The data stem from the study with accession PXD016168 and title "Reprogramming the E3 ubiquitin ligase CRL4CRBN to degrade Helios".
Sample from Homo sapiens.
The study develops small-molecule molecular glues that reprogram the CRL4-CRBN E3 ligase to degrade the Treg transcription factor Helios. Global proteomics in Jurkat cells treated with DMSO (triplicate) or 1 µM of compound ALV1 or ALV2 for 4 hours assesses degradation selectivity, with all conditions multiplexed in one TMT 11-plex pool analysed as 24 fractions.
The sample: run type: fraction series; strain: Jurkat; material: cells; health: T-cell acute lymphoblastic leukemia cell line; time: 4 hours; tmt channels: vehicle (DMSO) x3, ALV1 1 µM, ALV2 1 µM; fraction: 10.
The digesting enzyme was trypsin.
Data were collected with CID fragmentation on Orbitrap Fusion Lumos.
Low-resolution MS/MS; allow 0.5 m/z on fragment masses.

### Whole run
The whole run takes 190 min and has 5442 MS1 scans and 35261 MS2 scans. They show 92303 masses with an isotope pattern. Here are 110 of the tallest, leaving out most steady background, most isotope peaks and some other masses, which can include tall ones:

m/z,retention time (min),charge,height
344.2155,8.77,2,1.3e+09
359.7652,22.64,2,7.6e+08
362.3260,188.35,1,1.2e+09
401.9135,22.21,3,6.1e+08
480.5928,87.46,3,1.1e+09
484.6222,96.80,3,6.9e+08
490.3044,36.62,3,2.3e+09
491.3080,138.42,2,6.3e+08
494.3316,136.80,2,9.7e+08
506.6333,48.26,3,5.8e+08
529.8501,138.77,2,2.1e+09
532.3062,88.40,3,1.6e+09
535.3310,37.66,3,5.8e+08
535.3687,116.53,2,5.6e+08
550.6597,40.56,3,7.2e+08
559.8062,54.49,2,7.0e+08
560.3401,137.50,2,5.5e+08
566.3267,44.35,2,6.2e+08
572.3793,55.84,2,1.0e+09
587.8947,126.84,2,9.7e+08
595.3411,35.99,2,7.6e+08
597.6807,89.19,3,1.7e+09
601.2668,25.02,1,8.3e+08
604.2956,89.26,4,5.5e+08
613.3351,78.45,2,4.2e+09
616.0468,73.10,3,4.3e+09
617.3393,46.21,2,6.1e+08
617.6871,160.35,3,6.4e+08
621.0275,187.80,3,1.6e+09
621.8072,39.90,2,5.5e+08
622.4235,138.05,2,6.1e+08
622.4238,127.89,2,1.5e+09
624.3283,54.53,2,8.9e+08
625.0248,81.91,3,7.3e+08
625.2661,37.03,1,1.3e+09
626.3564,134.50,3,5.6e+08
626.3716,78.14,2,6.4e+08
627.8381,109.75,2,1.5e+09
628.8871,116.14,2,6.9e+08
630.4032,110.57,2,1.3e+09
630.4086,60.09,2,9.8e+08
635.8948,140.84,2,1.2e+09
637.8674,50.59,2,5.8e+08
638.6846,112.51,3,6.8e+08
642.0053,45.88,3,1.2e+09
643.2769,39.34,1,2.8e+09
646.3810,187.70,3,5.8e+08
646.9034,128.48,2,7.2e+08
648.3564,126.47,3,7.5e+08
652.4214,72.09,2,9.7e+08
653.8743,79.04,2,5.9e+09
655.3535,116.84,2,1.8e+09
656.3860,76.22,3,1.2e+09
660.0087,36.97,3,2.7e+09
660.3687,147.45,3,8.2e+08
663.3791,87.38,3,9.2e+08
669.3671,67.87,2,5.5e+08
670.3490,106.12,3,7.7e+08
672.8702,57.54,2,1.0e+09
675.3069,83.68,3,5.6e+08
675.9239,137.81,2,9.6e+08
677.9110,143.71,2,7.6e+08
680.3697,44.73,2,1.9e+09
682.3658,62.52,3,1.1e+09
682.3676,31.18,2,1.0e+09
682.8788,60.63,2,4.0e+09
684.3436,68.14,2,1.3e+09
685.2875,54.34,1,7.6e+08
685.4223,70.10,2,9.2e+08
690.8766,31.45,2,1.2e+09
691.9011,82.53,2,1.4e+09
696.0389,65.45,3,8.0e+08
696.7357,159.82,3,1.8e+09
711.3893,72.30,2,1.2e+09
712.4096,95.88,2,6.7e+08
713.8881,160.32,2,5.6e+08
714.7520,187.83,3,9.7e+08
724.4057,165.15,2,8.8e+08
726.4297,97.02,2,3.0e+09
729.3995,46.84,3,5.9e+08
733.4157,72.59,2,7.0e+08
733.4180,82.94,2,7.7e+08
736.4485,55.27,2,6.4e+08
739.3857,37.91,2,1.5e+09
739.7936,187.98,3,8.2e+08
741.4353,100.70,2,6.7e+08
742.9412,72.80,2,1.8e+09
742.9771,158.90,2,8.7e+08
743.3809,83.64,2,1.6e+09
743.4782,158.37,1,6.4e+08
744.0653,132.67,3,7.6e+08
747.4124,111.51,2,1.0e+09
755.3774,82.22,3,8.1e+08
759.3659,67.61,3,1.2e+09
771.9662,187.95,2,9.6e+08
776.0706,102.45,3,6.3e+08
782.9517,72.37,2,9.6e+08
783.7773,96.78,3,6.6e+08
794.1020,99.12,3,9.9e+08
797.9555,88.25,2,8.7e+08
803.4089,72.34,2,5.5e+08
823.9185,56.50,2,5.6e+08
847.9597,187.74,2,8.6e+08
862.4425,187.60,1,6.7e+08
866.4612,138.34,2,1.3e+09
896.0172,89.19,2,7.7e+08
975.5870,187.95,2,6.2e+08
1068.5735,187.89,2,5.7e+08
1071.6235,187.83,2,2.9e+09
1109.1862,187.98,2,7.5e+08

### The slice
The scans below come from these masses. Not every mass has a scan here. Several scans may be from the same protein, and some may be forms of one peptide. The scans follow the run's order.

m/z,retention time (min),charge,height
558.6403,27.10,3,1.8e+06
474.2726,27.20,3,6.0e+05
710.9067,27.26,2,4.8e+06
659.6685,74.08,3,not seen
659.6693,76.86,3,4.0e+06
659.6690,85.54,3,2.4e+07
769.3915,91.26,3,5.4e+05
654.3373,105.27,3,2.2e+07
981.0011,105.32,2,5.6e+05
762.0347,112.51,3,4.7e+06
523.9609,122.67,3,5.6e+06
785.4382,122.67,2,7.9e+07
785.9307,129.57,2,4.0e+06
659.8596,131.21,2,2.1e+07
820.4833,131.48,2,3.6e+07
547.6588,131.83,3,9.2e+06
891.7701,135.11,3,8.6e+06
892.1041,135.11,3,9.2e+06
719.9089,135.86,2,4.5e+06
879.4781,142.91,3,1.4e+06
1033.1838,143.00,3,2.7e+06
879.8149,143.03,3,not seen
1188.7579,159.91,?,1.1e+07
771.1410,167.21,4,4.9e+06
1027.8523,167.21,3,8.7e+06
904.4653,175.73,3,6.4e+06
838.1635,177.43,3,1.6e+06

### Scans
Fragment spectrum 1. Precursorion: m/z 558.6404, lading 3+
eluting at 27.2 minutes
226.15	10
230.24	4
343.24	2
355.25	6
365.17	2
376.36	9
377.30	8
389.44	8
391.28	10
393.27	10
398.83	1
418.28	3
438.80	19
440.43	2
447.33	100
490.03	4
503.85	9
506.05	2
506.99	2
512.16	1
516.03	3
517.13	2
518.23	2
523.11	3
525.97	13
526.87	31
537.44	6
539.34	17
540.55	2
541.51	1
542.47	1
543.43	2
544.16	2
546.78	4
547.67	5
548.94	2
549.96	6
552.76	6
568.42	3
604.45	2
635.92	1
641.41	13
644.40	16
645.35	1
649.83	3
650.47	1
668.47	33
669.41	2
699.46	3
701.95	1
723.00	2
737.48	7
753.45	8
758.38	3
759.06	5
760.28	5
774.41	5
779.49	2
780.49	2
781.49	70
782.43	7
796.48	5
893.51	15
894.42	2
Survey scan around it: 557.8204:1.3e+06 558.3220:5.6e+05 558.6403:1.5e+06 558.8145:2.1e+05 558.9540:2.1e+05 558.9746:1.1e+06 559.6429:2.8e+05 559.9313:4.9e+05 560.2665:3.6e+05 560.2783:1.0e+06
Hits:
  [TMT6plex]-YPPGHPQEYK[TMT6plex]: 99%
From: Anoctamin-6 (ANO6, Q4KMQ2)
Marked peaks:
- y5^2, 447.33
- b5, 781.49
- y3, 668.47
- y2, 539.34
- b4, 644.40
- y5, 893.51
- y9^2, 641.41
- b5^2, 391.28
- b1, 393.27
- y1, 376.36
- b7^2, 503.85
- a5, 753.45
- b5 isotope, 782.43
- y4, 796.48
- b8^2, 568.42
- b9^2, 649.83
- y6^2, 516.03
- y3 isotope, 669.41
- y4-17, 779.49
- y5 isotope, 894.42
- b4 isotope, 645.35

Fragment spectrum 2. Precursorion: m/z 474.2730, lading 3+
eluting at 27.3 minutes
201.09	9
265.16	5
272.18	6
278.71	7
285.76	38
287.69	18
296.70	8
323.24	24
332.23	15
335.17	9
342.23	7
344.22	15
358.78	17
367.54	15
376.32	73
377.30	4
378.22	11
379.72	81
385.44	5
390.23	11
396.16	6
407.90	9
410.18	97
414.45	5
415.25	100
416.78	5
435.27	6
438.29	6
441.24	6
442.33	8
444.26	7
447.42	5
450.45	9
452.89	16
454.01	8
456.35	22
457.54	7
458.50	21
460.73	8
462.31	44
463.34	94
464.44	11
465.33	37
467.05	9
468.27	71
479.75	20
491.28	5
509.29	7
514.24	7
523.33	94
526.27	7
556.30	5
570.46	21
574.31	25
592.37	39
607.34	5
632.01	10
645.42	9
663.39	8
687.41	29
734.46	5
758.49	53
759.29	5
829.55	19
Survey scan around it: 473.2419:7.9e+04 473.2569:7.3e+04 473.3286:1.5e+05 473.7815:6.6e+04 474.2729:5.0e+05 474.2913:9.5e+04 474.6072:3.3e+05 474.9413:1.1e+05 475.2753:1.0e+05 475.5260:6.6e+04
Hits:
  [TMT6plex]-EQSLAAESK[TMT6plex]: 99%
From: Kinesin-like protein KIF11 (KIF11, P52732)
Marked peaks:
- b6^2, 415.25
- b8^2, 523.33
- y2, 463.34
- b5^2, 379.72
- y1, 376.32
- b5, 758.49
- y3, 592.37
- b4, 687.41
- b3, 574.31
- y4-18^2, 323.24
- b7^2, 479.75
- b6 or y6-18, 829.55
- y5-18^2, 358.78
- b4^2, 344.22
- y4^2, 332.23
- y2 isotope, 464.44
- y4-18, 645.42
- b4-18^2, 335.17
- y4, 663.39
- y3^2, 296.70
- b3-18, 556.30
- b5 isotope, 759.29
- y5, 734.46
- y1 isotope, 377.30

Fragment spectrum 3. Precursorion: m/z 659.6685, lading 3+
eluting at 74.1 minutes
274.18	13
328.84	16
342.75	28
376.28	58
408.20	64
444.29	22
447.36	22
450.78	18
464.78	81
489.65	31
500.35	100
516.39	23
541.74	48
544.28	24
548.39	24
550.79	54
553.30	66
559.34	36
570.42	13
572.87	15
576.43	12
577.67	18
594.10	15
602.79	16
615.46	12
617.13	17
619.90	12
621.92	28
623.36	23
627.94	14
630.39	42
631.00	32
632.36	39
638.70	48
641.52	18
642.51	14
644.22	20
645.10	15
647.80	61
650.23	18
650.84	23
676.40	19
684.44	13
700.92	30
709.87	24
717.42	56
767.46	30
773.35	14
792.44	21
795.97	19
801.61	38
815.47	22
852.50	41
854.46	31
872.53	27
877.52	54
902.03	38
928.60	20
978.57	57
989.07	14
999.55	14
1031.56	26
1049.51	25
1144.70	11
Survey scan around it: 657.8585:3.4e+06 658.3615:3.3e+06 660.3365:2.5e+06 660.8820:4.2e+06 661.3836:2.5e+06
Hits:
  [TMT6plex]-HM[Oxidation]GLMLATC[Carbamidomethyl]SADGIVR: 95%
From: Nucleoporin SEH1 (SEH1L, Q96EE3)
Marked peaks:
- b7^2, 500.35
- b6^2, 464.78
- b3-18, 553.30
- b5^2, 408.20
- y12^2, 647.80
- y9, 978.57
- y7, 717.42
- y8, 877.52
- b8^2, 550.79
- y6, 630.39
- b14^2, 852.50
- b15^2, 902.03
- y5, 559.34
- b9^2, 631.00
- y9^2, 489.65
- b11-18^2, 700.92
- b12^2, 767.46
- b4^2, 342.75
- b9-18^2, 621.92
- y10-18, 1031.56
- y10, 1049.51
- b11^2, 709.87
- y10-18^2, 516.39
- b5, 815.47
- y4, 444.29
- b6, 928.60
- b13^2, 795.97
- b7, 999.55
- b4, 684.44
- y2, 274.18

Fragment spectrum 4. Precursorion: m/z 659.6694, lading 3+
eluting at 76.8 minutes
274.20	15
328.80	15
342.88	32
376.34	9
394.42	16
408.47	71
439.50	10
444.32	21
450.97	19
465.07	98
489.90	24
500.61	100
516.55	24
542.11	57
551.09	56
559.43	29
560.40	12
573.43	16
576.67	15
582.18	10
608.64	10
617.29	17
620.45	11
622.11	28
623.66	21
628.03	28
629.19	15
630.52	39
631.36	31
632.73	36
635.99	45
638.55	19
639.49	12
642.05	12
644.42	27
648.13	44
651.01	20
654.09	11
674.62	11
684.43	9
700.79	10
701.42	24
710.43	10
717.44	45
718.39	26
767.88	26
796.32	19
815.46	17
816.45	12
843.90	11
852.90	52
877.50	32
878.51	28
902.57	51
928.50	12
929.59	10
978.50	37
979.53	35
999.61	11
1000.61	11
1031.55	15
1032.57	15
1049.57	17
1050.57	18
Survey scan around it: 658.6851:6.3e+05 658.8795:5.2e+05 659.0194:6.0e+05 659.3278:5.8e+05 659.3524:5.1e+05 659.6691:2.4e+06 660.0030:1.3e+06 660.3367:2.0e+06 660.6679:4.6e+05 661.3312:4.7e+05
Same precursor as scan 3, but 3 min later. Recurring here: that scan's y4, y5, y6, y7, y8, y9, y9^2 and y10.
Hits:
  [TMT6plex]-HM[Oxidation]GLMLATC[Carbamidomethyl]SADGIVR: 95%
From: Nucleoporin SEH1 (SEH1L, Q96EE3)
Marked peaks:
- b7^2, 500.61
- b6^2, 465.07
- b5^2, 408.47
- b8^2, 551.09
- b14^2, 852.90
- y7, 717.44
- y6, 630.52
- y9, 978.50
- y8, 877.50
- b4^2, 342.88
- y5, 559.43
- y7 isotope, 718.39
- y9^2, 489.90
- y4, 444.32
- y10, 1049.57
- b5, 815.46
- y10-17, 1032.57
- y2, 274.20
- b6, 928.50
- y5 isotope, 560.40
- b7, 999.61
- b10^2, 674.62
- y11^2, 582.18
- y8^2, 439.50
- b4, 684.43

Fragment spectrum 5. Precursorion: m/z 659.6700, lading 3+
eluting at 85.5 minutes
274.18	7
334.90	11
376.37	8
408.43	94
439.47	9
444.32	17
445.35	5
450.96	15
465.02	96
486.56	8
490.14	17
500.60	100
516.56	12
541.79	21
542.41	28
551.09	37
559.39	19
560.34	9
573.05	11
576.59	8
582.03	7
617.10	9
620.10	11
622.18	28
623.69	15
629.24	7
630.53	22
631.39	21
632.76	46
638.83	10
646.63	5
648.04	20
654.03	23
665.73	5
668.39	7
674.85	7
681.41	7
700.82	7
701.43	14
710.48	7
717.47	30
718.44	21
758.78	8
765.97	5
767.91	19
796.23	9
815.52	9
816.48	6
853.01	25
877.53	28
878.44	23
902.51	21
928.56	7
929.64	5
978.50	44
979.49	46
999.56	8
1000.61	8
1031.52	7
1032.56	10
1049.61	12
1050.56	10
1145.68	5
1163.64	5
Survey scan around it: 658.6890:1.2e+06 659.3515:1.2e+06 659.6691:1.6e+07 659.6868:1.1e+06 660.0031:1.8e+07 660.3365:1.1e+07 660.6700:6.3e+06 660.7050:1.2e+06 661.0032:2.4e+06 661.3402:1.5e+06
The same precursor as scan 4, but 9 min later. A modification may sit on another residue here, which would move the fragments between the two sites. The peaks in common include scan 4's y6, y7, y8, y8^2, y9, y9^2, y10 and y11^2.
Hits:
  [TMT6plex]-HMGLM[Oxidation]LATC[Carbamidomethyl]SADGIVR: 90%
  [TMT6plex]-HM[Oxidation]GLMLATC[Carbamidomethyl]SADGIVR: 10%
The fragments leave the site open.
From: Nucleoporin SEH1 (SEH1L, Q96EE3)
Marked peaks under the best match:
- b7^2, 500.60
- b6^2, 465.02
- b5^2, 408.43
- y9, 978.50
- b8^2, 551.09
- y7, 717.47
- y8, 877.53
- precursor-18^3, 654.03
- y6, 630.53
- y5, 559.39
- y4, 444.32
- y9^2, 490.14
- y10, 1049.61
- b4^2, 334.90
- y11-18^2, 573.05
- y10-17, 1032.56
- b5, 815.52
- y5 isotope, 560.34
- y8^2, 439.47
- b13^2, 796.23
- b7, 999.56
- b4, 668.39
- y2, 274.18
- y11^2, 582.03
- b6, 928.56
- y10-18, 1031.52
- b5 isotope, 816.48
- y11-17, 1145.68
- b6 isotope, 929.64
- y4 isotope, 445.35

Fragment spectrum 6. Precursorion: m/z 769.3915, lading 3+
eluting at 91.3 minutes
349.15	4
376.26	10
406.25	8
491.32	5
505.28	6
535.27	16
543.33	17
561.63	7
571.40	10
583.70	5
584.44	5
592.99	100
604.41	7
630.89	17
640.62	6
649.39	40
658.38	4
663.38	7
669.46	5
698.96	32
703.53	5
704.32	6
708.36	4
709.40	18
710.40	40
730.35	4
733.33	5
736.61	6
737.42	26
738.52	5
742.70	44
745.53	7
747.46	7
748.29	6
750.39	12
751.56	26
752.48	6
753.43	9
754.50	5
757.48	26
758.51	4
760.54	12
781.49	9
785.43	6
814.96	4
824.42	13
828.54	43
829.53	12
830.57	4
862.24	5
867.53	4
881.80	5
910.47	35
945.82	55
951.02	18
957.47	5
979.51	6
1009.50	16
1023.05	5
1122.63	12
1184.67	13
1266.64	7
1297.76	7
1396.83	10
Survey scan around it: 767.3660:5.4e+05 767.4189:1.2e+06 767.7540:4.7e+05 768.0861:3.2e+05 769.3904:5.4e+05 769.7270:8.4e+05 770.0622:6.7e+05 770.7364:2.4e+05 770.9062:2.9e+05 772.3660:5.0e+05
Hits:
  [TMT6plex]-DILSNGQQVLVC[Carbamidomethyl]SQEGSSR: 99%
From: ATP-dependent (S)-NAD(P)H-hydrate dehydratase (NAXD, Q8IW45)
Marked peaks:
- b9^2, 592.99
- b10^2, 649.39
- y8, 910.47
- b11^2, 698.96
- b15^2, 951.02
- a3 or b8^2, 543.33
- y9, 1009.50
- y5, 535.27
- b9, 1184.67
- y10, 1122.63
- y7, 750.39
- b11, 1396.83
- b3, 571.40
- y4, 406.25
- y6, 663.38
- b10, 1297.76
- y9^2, 505.28
- b16^2, 979.51
- b7, 957.47
- y7-17, 733.33
- b17^2, 1023.05
- y3, 349.15
- b4, 658.38

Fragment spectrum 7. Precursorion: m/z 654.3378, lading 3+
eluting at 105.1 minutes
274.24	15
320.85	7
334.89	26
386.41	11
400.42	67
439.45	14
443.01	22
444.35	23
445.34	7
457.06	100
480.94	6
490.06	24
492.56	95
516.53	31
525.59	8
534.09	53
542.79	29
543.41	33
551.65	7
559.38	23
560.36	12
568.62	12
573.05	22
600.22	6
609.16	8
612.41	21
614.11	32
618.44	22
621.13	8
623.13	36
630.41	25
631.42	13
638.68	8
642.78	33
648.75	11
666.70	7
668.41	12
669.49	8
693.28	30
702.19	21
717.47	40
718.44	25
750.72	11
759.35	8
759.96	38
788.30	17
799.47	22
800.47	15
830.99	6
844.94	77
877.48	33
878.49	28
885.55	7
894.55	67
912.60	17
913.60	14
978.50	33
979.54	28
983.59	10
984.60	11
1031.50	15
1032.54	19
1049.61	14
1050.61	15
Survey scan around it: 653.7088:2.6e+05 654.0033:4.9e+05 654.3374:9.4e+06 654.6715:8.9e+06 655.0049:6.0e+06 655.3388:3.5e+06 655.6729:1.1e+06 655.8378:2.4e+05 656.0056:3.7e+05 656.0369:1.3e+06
Against scan 3, this peptide measures about 15.99 Da lighter. Shared peaks include that scan's y4, y5, y6, y7, y8, y9, y9^2 and y10. Shifted by that mass, divided by the ion's charge: scan 3's b4 to 668.41, b4^2 to 334.89, b5 to 799.47, b5^2 to 400.42, b6 to 912.60.
Hits:
  [TMT6plex]-HMGLMLATC[Carbamidomethyl]SADGIVR: 99%
From: Nucleoporin SEH1 (SEH1L, Q96EE3)
Marked peaks:
- b6^2, 457.06
- b7^2, 492.56
- b5^2, 400.42
- y7, 717.47
- b9^2, 623.13
- y8, 877.48
- y9, 978.50
- b8^2, 542.79
- b4^2, 334.89
- y6, 630.41
- y9^2, 490.06
- y4, 444.35
- y5, 559.38
- b5, 799.47
- b11^2, 702.19
- y6-18, 612.41
- y10-17, 1032.54
- b6, 912.60
- y10-18, 1031.50
- y2, 274.24
- y10, 1049.61
- y8^2, 439.45
- y6 isotope, 631.42
- b4, 668.41
- b7, 983.59
- b12^2, 759.35
- y10^2, 525.59
- b10^2, 666.70
- y4 isotope, 445.34
- y9-18^2, 480.94

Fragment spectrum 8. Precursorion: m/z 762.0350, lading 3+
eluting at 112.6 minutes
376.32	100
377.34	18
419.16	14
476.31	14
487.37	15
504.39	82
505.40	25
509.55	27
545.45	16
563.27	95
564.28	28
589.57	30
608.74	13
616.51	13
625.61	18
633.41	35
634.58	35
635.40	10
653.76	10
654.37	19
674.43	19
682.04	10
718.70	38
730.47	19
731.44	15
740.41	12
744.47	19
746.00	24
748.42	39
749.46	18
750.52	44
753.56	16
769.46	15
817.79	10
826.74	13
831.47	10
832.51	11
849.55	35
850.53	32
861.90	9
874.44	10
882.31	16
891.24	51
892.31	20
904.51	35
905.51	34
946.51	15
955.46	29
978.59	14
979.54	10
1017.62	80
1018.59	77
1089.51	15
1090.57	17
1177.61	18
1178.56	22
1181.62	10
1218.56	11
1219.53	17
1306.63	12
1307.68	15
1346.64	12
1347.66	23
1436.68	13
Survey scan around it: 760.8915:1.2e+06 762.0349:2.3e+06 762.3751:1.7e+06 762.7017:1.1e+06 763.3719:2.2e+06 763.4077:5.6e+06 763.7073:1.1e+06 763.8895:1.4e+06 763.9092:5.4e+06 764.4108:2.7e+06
Hits:
  [TMT6plex]-DMSPPFIC[Carbamidomethyl]EETDEQK[TMT6plex]: 99%
From: EH domain-binding protein 1 (EHBP1, Q8NDI1)
Marked peaks:
- y1, 376.32
- b3, 563.27
- y2, 504.39
- b7, 1017.62
- b13^2, 891.24
- y4, 748.42
- b10^2, 718.70
- y8^2, 634.58
- b6, 904.51
- y5, 849.55
- y3, 633.41
- b8^2, 589.57
- b3 isotope, 564.28
- b7^2, 509.55
- y2 isotope, 505.40
- y4-18, 730.47
- y1 isotope, 377.34
- y4 isotope, 749.46
- b8, 1177.61
- y7-17, 1090.57
- y2-17, 487.37
- b2, 476.31
- y6, 978.59
- b12^2, 826.74
- b9, 1306.63
- y5-17, 832.51
- y6 isotope, 979.54
- b9^2, 653.76
- y5-18, 831.47
- y9-18^2, 682.04

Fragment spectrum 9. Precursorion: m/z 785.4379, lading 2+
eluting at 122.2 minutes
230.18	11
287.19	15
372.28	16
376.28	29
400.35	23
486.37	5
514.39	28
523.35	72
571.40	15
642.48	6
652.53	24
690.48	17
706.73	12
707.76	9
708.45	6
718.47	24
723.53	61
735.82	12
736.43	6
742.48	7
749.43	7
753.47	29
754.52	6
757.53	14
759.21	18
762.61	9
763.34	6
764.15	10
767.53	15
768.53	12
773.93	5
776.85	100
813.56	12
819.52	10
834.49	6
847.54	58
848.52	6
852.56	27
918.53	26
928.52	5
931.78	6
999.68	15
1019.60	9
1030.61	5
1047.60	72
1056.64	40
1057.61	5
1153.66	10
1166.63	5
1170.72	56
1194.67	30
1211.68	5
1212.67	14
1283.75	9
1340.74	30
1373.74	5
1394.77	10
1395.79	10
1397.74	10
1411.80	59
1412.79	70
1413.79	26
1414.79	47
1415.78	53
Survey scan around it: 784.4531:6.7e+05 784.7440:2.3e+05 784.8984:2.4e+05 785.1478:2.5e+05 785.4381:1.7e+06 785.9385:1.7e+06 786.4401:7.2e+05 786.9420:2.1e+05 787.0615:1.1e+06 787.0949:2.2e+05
Hits:
  [TMT6plex]-GINGFEAEFK[TMT6plex]: 99%
From: T cell receptor alpha variable 8-2 (TRAV8-2, A0A0B4J237) (or a close relative)
Marked peaks:
- precursor-18^2, 776.85
- y2, 523.35
- b8, 1047.60
- y4, 723.53
- b6, 847.54
- y8, 1170.72
- y7, 1056.64
- b9, 1194.67
- y1, 376.28
- b3, 514.39
- y5, 852.56
- b7, 918.53
- b5, 718.47
- y3, 652.53
- b2, 400.35
- a5, 690.48
- a2, 372.28
- y6, 999.68
- b4, 571.40
- b1, 287.19
- y8-17, 1153.66
- a6, 819.52
- a8, 1019.60
- y9, 1283.75
- y5-18, 834.49
- b6 isotope, 848.52
- y9^2, 642.48
- b8-17, 1030.61
- a9, 1166.63
- a3, 486.37
- y7 isotope, 1057.61

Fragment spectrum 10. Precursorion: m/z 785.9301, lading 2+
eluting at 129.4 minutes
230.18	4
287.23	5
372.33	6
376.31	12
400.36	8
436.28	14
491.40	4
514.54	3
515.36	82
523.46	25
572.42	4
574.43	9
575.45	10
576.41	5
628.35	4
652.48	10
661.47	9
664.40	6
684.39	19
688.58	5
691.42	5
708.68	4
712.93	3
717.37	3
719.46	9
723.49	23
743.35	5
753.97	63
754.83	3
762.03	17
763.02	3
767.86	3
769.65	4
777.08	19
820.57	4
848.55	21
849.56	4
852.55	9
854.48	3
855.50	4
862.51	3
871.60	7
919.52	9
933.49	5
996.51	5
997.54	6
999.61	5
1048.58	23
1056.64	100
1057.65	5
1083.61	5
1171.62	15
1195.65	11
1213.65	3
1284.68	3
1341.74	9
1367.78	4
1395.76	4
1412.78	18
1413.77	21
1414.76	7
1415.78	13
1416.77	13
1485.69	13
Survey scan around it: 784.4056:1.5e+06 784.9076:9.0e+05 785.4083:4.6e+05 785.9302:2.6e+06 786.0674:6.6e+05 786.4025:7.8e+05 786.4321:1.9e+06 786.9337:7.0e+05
Compared with scan 9, this peptide measures about 0.98 Da heavier. Recurring here: scan 9's b2, y1, y2, y3, y4, y5, y6 and y7.
Hits:
  [TMT6plex]-GIN[Deamidated]GFEAEFK[TMT6plex]: 99%
From: T cell receptor alpha variable 8-2 (TRAV8-2, A0A0B4J237) (or a close relative)
Marked peaks:
- y7, 1056.64
- b3, 515.36
- y2, 523.46
- b8, 1048.58
- y4, 723.49
- b6, 848.55
- precursor-18^2, 777.08
- y8, 1171.62
- y1, 376.31
- b9, 1195.65
- y3, 652.48
- y5, 852.55
- b7, 919.52
- b5, 719.46
- b2, 400.36
- a2, 372.33
- b1, 287.23
- y7 isotope, 1057.65
- y6, 999.61
- a5, 691.42
- b4, 572.42
- b6 isotope, 849.56
- a6, 820.57
- y9, 1284.68

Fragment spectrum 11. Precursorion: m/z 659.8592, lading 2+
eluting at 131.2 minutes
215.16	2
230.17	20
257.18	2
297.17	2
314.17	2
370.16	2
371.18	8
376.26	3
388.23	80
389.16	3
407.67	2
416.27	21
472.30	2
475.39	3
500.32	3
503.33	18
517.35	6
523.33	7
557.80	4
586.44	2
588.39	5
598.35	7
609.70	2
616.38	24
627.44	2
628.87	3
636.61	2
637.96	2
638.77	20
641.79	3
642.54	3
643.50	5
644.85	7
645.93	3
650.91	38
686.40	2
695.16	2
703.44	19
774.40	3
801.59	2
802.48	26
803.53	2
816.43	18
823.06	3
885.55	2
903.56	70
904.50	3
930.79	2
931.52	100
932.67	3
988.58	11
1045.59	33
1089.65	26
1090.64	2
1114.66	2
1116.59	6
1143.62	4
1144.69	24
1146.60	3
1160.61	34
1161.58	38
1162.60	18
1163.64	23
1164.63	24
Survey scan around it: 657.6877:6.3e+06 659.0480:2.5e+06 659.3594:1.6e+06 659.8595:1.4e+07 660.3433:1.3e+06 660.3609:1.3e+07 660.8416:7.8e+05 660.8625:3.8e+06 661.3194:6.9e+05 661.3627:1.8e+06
Hits:
  [TMT6plex]-WSLWEGGVR: 99%
From: Arylsulfatase B (ARSB, P15848)
Marked peaks:
- b5, 931.52
- y4, 388.23
- y8, 903.56
- precursor-18^2, 650.91
- b7, 1045.59
- b4, 802.48
- b8, 1144.69
- b3, 616.38
- b1, 416.27
- y6, 703.44
- y7, 816.43
- b2, 503.33
- b6, 988.58
- y4-17, 371.18
- b3-18, 598.35
- y5, 517.35
- a3, 588.39
- y8 isotope, 904.50
- b5 isotope, 932.67
- y4 isotope, 389.16
- a2, 475.39
- y5-17, 500.32
- y3-17, 314.17
- y6-17, 686.40
- y2-17, 257.18
- y8-18, 885.55
- b4 isotope, 803.53

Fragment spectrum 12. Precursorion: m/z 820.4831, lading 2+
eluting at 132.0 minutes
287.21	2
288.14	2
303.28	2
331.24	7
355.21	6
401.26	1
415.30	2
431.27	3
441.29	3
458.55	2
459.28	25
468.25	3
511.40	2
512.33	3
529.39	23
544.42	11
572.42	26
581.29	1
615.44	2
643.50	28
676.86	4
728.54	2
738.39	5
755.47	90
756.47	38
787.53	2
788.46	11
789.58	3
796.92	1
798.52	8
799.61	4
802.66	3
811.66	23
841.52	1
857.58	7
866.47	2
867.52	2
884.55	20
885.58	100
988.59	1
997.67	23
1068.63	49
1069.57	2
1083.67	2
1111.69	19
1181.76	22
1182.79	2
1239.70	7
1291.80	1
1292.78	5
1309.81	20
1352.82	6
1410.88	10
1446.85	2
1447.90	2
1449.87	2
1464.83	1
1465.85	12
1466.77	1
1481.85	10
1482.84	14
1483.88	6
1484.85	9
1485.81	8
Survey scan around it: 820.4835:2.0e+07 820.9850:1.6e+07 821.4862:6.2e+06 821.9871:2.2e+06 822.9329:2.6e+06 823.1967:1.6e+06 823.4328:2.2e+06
Hits:
  [TMT6plex]-TQIALEPEQILR: 99%
From: Programmed cell death protein 2 (PDCD2, Q16342)
Marked peaks:
- b6, 885.58
- y6, 755.47
- y9, 1068.63
- b4, 643.50
- b3, 572.42
- b2, 459.28
- y4, 529.39
- y8, 997.67
- precursor-18^2, 811.66
- y10, 1181.76
- y7, 884.55
- y11, 1309.81
- b8, 1111.69
- b11, 1465.85
- a3, 544.42
- b1, 331.24
- b9, 1239.70
- a6, 857.58
- b10, 1352.82
- y11-17, 1292.78
- a2, 431.27
- b2-18, 441.29
- y4-17, 512.33
- y10 isotope, 1182.79
- a1, 303.28
- y9 isotope, 1069.57
- y4-18, 511.40
- b11 isotope, 1466.77
- y11-18, 1291.80

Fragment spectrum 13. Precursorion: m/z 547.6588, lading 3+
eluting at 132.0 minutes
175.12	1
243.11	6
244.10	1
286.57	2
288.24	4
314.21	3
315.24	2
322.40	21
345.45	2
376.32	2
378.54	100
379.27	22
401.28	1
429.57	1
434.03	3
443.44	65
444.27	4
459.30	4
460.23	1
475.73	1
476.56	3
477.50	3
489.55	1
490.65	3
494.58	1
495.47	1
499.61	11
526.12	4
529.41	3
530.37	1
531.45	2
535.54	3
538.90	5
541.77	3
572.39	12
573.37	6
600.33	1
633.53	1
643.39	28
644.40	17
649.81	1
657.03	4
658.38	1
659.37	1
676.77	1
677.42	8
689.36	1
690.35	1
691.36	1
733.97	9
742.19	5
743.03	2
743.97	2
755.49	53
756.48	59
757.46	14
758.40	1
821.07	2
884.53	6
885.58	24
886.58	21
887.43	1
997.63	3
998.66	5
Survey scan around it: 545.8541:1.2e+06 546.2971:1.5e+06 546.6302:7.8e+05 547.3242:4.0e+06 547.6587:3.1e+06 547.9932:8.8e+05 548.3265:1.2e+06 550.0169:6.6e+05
Hits:
  [TMT6plex]-TQIALEPEQILR isolated at M+1: 99%
From: Programmed cell death protein 2 (PDCD2, Q16342)
Marked peaks:
- y6^2, 378.54
- b6^2, 443.44
- b5, 756.48
- y6, 755.49
- b4, 643.39
- b6, 885.58
- b4^2, 322.40
- b5 isotope, 757.46
- b3, 572.39
- y8^2, 499.61
- y7, 884.53
- b3 isotope, 573.37
- b2, 459.30
- y2, 288.24
- y4, 529.41
- y8, 997.63
- y4 isotope, 530.37
- b2 isotope, 460.23

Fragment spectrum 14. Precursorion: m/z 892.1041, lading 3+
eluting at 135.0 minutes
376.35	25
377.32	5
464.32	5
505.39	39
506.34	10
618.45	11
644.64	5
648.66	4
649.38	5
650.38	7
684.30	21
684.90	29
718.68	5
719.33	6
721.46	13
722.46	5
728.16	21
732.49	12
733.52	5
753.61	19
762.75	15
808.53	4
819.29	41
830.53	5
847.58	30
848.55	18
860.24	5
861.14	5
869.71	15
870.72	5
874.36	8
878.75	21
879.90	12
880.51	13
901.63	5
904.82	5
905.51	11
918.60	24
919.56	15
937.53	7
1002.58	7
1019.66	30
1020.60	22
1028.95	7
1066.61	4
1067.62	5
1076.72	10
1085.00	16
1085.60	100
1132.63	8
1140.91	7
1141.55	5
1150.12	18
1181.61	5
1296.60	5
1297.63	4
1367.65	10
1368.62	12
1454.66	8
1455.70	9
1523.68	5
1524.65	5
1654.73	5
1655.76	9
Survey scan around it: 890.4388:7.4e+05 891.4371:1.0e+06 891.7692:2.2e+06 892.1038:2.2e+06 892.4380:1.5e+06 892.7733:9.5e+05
Hits:
  [TMT6plex]-YAWASEEDDASSLTADNLEK[TMT6plex] isolated at M+1: 99%
From: a variant or close relative of Centrosomal protein of 131 kDa (CEP131, Q9UPN4)
Marked peaks:
- b13-18^2, 819.29
- y2, 505.39
- y5, 847.58
- y7, 1019.66
- y1, 376.35
- y6, 918.60
- y7 isotope, 1020.60
- b14^2, 878.75
- b10^2, 684.30
- b11^2, 728.16
- y5 isotope, 848.55
- b18^2, 1085.00
- b4, 721.46
- y4, 732.49
- y3, 618.45
- b10, 1367.65
- y2 isotope, 506.34
- b11 isotope, 1455.70
- y8, 1132.63
- b11, 1454.66
- y7-17, 1002.58
- b3, 650.38
- b6, 937.53
- b4 isotope, 722.46
- b2, 464.32
- y1 isotope, 377.32
- y4 isotope, 733.52
- y5-17, 830.53
- b12-18, 1523.68
- b13, 1654.73
- b9, 1296.60
- y6-17, 901.63
- b8, 1181.61
- b5, 808.53
- b7, 1066.61
- b9 isotope, 1297.63

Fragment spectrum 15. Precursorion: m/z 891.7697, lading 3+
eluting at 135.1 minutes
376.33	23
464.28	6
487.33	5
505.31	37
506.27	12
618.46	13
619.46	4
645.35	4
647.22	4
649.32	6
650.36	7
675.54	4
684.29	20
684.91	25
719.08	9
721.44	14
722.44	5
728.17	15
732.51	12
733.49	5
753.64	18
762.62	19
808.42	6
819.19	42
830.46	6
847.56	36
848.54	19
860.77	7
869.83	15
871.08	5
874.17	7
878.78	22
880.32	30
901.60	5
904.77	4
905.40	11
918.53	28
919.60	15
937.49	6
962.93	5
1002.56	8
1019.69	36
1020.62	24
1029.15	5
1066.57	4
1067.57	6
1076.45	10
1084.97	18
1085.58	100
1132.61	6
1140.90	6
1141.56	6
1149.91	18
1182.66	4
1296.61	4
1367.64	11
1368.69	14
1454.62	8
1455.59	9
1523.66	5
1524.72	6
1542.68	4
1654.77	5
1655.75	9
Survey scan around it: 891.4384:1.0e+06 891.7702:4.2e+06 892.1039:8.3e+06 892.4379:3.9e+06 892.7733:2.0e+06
Hits:
  [TMT6plex]-YAWASEEDDASSLTADNLEK[TMT6plex]: 99%
From: a variant or close relative of Centrosomal protein of 131 kDa (CEP131, Q9UPN4)
Marked peaks:
- b13-18^2, 819.19
- y2, 505.31
- y7, 1019.69
- y5, 847.56
- y6, 918.53
- y7 isotope, 1020.62
- y1, 376.33
- b14^2, 878.78
- b10^2, 684.29
- b12-18^2, 762.62
- y5 isotope, 848.54
- b19^2, 1149.91
- b18^2, 1084.97
- y6 isotope, 919.60
- b11^2, 728.17
- b4, 721.44
- y3, 618.46
- y2 isotope, 506.27
- y4, 732.51
- b10, 1367.64
- b11-18^2, 719.08
- y7-17, 1002.56
- b11, 1454.62
- b3, 650.36
- b6, 937.49
- b5, 808.42
- y5-17, 830.46
- b2, 464.28
- b4 isotope, 722.44
- y6-17, 901.60
- y4 isotope, 733.49
- b12-18, 1523.66
- b13, 1654.77
- y2-18, 487.33
- b7, 1066.57
- b10-18^2, 675.54
- b9, 1296.61
- y3 isotope, 619.46

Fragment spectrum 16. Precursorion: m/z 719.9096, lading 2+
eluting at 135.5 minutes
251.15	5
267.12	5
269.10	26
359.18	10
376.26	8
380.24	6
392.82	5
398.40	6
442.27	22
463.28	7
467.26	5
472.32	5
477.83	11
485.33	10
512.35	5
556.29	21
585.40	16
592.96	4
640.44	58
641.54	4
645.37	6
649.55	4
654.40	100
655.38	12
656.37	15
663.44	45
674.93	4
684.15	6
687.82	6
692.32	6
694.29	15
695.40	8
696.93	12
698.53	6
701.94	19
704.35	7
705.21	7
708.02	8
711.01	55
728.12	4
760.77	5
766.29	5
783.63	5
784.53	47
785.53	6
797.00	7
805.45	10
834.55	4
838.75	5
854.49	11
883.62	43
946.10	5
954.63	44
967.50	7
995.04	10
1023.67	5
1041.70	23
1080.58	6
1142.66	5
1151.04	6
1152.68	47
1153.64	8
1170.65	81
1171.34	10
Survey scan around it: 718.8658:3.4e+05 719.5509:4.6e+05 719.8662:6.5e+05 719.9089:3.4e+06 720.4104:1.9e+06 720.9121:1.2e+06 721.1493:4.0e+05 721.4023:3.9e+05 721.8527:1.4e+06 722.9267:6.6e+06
Hits:
  [TMT6plex]-EILAQVASEHL: 99%
From: SWI/SNF-related matrix-associated actin-dependent regulator of chromatin subfamily E member 1-related (HMG20B, Q9P0W2)
Marked peaks:
- b10^2, 654.40
- b9, 1170.65
- precursor-18^2, 711.01
- b5, 784.53
- b9-18, 1152.68
- b7, 954.63
- b6, 883.62
- y2, 269.10
- b8, 1041.70
- y5, 556.29
- b3, 585.40
- b4, 656.37
- y6, 655.38
- y8, 854.49
- b1, 359.18
- y4, 485.33
- y9, 967.50
- y10, 1080.58
- y3-18, 380.24
- b5 isotope, 785.53
- b2, 472.32
- a9, 1142.66
- b8-18, 1023.67
- y4-18, 467.26
- y2-18, 251.15

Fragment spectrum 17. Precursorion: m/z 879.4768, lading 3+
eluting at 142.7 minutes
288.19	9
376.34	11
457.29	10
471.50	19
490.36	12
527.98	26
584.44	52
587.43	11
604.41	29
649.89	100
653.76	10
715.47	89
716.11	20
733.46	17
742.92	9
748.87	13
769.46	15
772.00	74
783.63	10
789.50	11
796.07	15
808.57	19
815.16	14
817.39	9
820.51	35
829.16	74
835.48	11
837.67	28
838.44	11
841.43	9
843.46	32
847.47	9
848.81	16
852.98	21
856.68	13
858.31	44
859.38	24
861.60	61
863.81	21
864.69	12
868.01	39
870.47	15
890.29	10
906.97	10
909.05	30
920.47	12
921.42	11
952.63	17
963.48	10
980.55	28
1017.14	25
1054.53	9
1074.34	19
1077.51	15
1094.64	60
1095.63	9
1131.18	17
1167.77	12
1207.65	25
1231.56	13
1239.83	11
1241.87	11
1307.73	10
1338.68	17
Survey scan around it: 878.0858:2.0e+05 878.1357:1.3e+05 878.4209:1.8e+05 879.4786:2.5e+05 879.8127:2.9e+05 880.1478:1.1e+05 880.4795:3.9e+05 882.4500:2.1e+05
Hits:
  [TMT6plex]-K[TMT6plex]QPELLMMLNC[Carbamidomethyl]SENNK[TMT6plex]: 99%
From: Kinesin-like protein KIF11 (KIF11, P52732)
Marked peaks:
- b7^2, 649.89
- b8^2 or b2, 715.47
- b10^2, 829.16
- b9^2, 772.00
- y7, 1094.64
- b6^2, 584.44
- y5, 820.51
- b11^2, 909.05
- y3, 604.41
- y6, 980.55
- b5^2, 527.98
- y8, 1207.65
- b14^2, 1074.34
- b4^2, 471.50
- b12^2 or y14-18^2, 952.63
- y4, 733.46
- y9, 1338.68
- b15^2, 1131.18
- y12^2, 848.81
- y7-17, 1077.51
- b6, 1167.77
- y2, 490.36
- y1, 376.34
- b1 or y3-17, 587.43
- y6-17, 963.48
- y7 isotope, 1095.63

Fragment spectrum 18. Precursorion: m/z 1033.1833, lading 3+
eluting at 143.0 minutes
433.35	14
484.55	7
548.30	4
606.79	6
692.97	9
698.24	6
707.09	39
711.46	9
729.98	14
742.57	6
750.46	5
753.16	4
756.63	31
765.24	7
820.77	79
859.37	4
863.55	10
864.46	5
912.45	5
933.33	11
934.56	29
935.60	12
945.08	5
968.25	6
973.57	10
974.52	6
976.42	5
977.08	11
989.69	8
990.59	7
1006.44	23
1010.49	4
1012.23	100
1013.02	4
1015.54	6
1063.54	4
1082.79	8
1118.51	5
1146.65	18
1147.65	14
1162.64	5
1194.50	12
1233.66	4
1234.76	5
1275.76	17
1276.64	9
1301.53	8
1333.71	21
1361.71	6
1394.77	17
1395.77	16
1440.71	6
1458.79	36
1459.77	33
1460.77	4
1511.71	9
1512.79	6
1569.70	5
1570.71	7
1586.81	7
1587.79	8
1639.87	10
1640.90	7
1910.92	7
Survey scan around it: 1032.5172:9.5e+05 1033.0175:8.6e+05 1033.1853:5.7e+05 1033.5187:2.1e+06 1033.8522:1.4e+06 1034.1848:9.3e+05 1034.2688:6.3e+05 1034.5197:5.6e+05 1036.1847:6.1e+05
Hits:
  [TMT6plex]-FTGTNIAPDEHVQPQLM[Oxidation]FDYDGK[TMT6plex]: 99%
From: Pre-mRNA-splicing factor SLU7 (SLU7, O95391)
Marked peaks:
- b13^2, 820.77
- b11^2, 707.09
- y10, 1458.79
- y10 isotope, 1459.77
- b12^2, 756.63
- b7, 934.56
- b9, 1146.65
- b11-18, 1394.77
- b10 or b20^2, 1275.76
- b11-18 isotope, 1395.77
- y10^2, 729.98
- b9 isotope, 1147.65
- y2, 433.35
- b19^2, 1194.50
- b7 isotope, 935.60
- b15^2, 933.33
- b6, 863.55
- y6, 973.57
- b13, 1639.87
- y4, 711.46
- b12, 1511.71
- b16^2, 989.69
- y16^2, 1082.79
- b13 isotope, 1640.90
- y11, 1586.81
- b12 isotope, 1512.79
- y6 isotope, 974.52
- y10-18, 1440.71
- b6 isotope, 864.46
- b5, 750.46
- y14^2, 976.42
- y8, 1233.66
- y3, 548.30

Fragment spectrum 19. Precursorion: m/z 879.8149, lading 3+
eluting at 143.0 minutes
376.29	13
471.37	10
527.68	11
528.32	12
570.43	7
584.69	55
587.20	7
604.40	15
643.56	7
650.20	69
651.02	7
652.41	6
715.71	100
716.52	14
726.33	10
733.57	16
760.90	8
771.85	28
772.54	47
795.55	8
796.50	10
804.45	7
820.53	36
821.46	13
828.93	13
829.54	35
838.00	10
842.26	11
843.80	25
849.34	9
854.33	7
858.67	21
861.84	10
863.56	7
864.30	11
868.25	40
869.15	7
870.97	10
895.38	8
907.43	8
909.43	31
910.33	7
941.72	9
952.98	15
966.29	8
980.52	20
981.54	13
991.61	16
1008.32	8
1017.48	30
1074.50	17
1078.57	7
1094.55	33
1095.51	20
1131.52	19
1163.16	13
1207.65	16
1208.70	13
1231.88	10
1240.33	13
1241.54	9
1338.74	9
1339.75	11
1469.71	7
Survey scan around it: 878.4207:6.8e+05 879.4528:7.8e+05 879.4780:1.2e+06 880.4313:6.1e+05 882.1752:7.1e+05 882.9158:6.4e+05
Compared with scan 17, this peptide measures about 1.01 Da heavier. Shared peaks include that scan's y1, y3, y4, y5, y6, y7, y8 and y9.
Hits:
  [TMT6plex]-K[TMT6plex]Q[Deamidated]PELLMMLNC[Carbamidomethyl]SENNK[TMT6plex]: 70%
  [TMT6plex]-K[TMT6plex]QPELLMMLNC[Carbamidomethyl]SENNK[TMT6plex] isolated at M+1: 10%
  [TMT6plex]-K[TMT6plex]QPELLMMLN[Deamidated]C[Carbamidomethyl]SENNK[TMT6plex]: 10%
Deamidation and a 13C precursor both add about 1 Da.
From: Kinesin-like protein KIF11 (KIF11, P52732)
Marked peaks under the best match:
- b8^2, 715.71
- b7^2, 650.20
- b6^2, 584.69
- b9^2, 772.54
- y5, 820.53
- b10^2, 829.54
- y7, 1094.55
- b11^2, 909.43
- y7 isotope, 1095.51
- y6, 980.52
- b15^2, 1131.52
- b14^2, 1074.50
- y4, 733.57
- y8, 1207.65
- y3, 604.40
- y5 isotope, 821.46
- y1, 376.29
- y8 isotope, 1208.70
- y6 isotope, 981.54
- b5^2, 528.32
- b3-17, 796.50
- y9, 1338.74
- b3-18, 795.55
- y10, 1469.71

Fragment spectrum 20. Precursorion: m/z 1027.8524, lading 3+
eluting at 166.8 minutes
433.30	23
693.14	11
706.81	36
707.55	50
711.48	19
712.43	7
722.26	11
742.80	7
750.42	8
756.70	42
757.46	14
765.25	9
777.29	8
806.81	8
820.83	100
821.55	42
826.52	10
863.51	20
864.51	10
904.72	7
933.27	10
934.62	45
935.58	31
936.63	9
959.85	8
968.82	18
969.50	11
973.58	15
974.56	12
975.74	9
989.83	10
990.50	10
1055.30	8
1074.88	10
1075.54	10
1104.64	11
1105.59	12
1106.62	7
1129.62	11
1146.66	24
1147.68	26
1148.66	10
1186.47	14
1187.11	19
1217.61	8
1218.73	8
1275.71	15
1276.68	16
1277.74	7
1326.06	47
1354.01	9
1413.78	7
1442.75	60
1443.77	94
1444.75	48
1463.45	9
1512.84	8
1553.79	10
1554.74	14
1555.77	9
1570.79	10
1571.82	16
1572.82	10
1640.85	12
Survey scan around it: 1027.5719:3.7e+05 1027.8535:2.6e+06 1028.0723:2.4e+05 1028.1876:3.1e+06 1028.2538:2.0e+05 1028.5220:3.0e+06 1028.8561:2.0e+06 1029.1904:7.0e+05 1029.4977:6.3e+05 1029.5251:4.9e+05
Relative to scan 18, the neutral mass is about 15.99 Da lighter. The peaks in common include that scan's b11^2, b12^2, b13^2, b15^2, b16^2, y2, y4 and y6. Shifted by that mass, divided by the ion's charge: that scan's b19^2 to 1186.47, y8 to 1217.61, y10 to 1442.75, y11 to 1570.79, y14^2 to 968.82.
Hits:
  [TMT6plex]-FTGTNIAPDEHVQPQLMFDYDGK[TMT6plex]: 99%
From: Pre-mRNA-splicing factor SLU7 (SLU7, O95391)
Marked peaks:
- b13^2, 820.83
- y10, 1442.75
- b7, 934.62
- b12^2, 756.70
- b11^2, 706.81
- b7 isotope, 935.58
- b9, 1146.66
- y2, 433.30
- b6, 863.51
- y4, 711.48
- y14^2, 968.82
- y6, 973.58
- b10, 1275.71
- b19^2, 1186.47
- y7, 1104.64
- b9-17, 1129.62
- y11-17, 1553.79
- b6 isotope, 864.51
- b16^2, 989.83
- y16^2, 1074.88
- b15^2, 933.27
- y5, 826.52
- y11, 1570.79
- b22^2, 1354.01
- b5, 750.42
- b17^2, 1055.30
- y8, 1217.61
- y4 isotope, 712.43

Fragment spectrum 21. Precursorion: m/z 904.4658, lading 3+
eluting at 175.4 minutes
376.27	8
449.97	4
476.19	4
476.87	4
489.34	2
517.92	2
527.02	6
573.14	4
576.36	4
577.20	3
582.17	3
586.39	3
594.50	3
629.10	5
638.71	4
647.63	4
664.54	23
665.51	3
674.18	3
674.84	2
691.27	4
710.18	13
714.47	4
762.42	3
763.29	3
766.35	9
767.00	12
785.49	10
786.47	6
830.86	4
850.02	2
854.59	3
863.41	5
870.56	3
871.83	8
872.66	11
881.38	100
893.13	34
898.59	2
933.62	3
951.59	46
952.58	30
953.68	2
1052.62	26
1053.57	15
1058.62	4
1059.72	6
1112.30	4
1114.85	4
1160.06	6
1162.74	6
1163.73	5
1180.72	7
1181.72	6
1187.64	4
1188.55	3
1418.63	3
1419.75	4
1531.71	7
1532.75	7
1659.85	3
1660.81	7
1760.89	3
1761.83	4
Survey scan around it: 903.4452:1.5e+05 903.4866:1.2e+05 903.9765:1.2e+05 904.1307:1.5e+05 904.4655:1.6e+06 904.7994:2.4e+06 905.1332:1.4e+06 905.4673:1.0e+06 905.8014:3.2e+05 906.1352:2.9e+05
Hits:
  [TMT6plex]-ENIQALC[Carbamidomethyl]EC[Carbamidomethyl]ALQTPYDSLK[TMT6plex]: 99%
From: Integrator complex subunit 7 (INTS7, Q9NVH2)
Marked peaks:
- b13^2, 881.38
- y6, 951.59
- y6 isotope, 952.58
- y7, 1052.62
- y7 isotope, 1053.57
- b10^2, 710.18
- b5, 785.49
- b11^2, 766.35
- y1, 376.27
- y8, 1180.72
- b11, 1531.71
- b11 isotope, 1532.75
- y7^2, 527.02
- b5 isotope, 786.47
- y8-18, 1162.74
- y8 isotope, 1181.72
- b4, 714.47
- y3, 576.36
- b8, 1187.64
- y9^2, 647.63
- b13 isotope, 1761.83
- b7, 1058.62
- b10 isotope, 1419.75
- b10, 1418.63
- b8 isotope, 1188.55
- b3, 586.39
- y5, 854.59
- y6-18, 933.62
- a6, 870.56
- b13, 1760.89
- b12, 1659.85
- y2, 489.34
- b6, 898.59

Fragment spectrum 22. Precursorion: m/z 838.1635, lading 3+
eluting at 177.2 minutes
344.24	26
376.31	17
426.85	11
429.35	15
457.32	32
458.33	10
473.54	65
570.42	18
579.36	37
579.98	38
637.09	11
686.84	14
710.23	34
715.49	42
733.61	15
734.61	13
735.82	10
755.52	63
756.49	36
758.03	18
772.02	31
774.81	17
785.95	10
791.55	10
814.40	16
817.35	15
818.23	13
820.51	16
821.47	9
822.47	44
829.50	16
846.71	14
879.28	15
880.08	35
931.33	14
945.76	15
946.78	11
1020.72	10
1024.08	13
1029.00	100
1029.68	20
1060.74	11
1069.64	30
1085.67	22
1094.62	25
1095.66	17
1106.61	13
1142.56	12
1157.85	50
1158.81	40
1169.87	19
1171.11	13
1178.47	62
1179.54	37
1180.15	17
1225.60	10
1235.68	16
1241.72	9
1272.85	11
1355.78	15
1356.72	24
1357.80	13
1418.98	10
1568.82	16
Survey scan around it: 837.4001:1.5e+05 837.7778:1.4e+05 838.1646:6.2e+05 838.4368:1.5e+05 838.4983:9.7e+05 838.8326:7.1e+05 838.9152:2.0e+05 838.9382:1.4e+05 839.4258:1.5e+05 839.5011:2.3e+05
Hits:
  [TMT6plex]-NLPSNPLEFNPDVLK[TMT6plex]K[TMT6plex]: 99%
From: Isoform 6 of Extended synaptotagmin-2 (ESYT2, A0FGR8-6)
Marked peaks:
- y14^2, 1029.00
- y4^2, 473.54
- b5, 755.52
- y6, 1157.85
- y2-18, 715.49
- y6 isotope, 1158.81
- y6^2, 579.36
- b5 isotope, 756.49
- y8^2, 710.23
- b2, 457.32
- b1, 344.24
- b8, 1094.62
- y1, 376.31
- b8 isotope, 1095.66
- y9^2, 774.81
- y2, 733.61
- y4, 945.76
- b10, 1355.78
- a2, 429.35
- y3, 846.71
- y5, 1060.74
- y4 isotope, 946.78
- y8, 1418.98
- b2 isotope, 458.33
- b9, 1241.72

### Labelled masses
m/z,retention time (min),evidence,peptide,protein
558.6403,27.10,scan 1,[TMT6plex]-YPPGHPQEYK[TMT6plex],ANO6
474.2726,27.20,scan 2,[TMT6plex]-EQSLAAESK[TMT6plex],KIF11
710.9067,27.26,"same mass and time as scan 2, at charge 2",[TMT6plex]-EQSLAAESK[TMT6plex],KIF11
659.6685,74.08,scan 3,[TMT6plex]-HM[Oxidation]GLMLATC[Carbamidomethyl]SADGIVR,SEH1L
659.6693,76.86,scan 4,[TMT6plex]-HM[Oxidation]GLMLATC[Carbamidomethyl]SADGIVR,SEH1L
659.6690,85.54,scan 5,[TMT6plex]-HMGLM[Oxidation]LATC[Carbamidomethyl]SADGIVR (site uncertain),SEH1L
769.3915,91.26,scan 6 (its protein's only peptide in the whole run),[TMT6plex]-DILSNGQQVLVC[Carbamidomethyl]SQEGSSR,NAXD (rests on one peptide)
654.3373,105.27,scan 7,[TMT6plex]-HMGLMLATC[Carbamidomethyl]SADGIVR,SEH1L
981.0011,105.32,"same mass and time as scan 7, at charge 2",[TMT6plex]-HMGLMLATC[Carbamidomethyl]SADGIVR,SEH1L
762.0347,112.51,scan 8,[TMT6plex]-DMSPPFIC[Carbamidomethyl]EETDEQK[TMT6plex],EHBP1
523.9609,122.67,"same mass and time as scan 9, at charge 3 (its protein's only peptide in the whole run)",[TMT6plex]-GINGFEAEFK[TMT6plex],TRAV8-2 (or a close relative) (rests on one peptide)
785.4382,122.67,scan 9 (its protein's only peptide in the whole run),[TMT6plex]-GINGFEAEFK[TMT6plex],TRAV8-2 (or a close relative) (rests on one peptide)
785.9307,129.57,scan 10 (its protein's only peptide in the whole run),[TMT6plex]-GIN[Deamidated]GFEAEFK[TMT6plex],TRAV8-2 (or a close relative) (rests on one peptide)
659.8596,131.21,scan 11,[TMT6plex]-WSLWEGGVR,ARSB
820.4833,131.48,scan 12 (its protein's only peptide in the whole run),[TMT6plex]-TQIALEPEQILR,PDCD2 (rests on one peptide)
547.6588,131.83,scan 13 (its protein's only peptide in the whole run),[TMT6plex]-TQIALEPEQILR isolated at M+1,PDCD2 (rests on one peptide)
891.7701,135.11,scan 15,[TMT6plex]-YAWASEEDDASSLTADNLEK[TMT6plex],a variant or close relative of CEP131
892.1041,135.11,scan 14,[TMT6plex]-YAWASEEDDASSLTADNLEK[TMT6plex] isolated at M+1,a variant or close relative of CEP131
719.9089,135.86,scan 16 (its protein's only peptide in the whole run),[TMT6plex]-EILAQVASEHL,HMG20B (rests on one peptide)
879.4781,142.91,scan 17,[TMT6plex]-K[TMT6plex]QPELLMMLNC[Carbamidomethyl]SENNK[TMT6plex],KIF11
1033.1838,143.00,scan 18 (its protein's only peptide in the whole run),[TMT6plex]-FTGTNIAPDEHVQPQLM[Oxidation]FDYDGK[TMT6plex],SLU7 (rests on one peptide)
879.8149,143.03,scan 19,[TMT6plex]-K[TMT6plex]Q[Deamidated]PELLMMLNC[Carbamidomethyl]SENNK[TMT6plex] (uncertain),KIF11
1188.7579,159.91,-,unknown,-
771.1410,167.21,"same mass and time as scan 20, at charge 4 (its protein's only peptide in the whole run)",[TMT6plex]-FTGTNIAPDEHVQPQLMFDYDGK[TMT6plex],SLU7 (rests on one peptide)
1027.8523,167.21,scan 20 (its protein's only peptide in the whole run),[TMT6plex]-FTGTNIAPDEHVQPQLMFDYDGK[TMT6plex],SLU7 (rests on one peptide)
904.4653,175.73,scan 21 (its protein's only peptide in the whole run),[TMT6plex]-ENIQALC[Carbamidomethyl]EC[Carbamidomethyl]ALQTPYDSLK[TMT6plex],INTS7 (rests on one peptide)
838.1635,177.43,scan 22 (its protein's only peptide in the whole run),[TMT6plex]-NLPSNPLEFNPDVLK[TMT6plex]K[TMT6plex],ESYT2 (rests on one peptide)

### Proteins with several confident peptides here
- Scans 2, 17 and 19: 2 peptides of Kinesin-like protein KIF11 (KIF11, P52732). These scans cover residues 610-618 and 954-969 of its 1056 residues.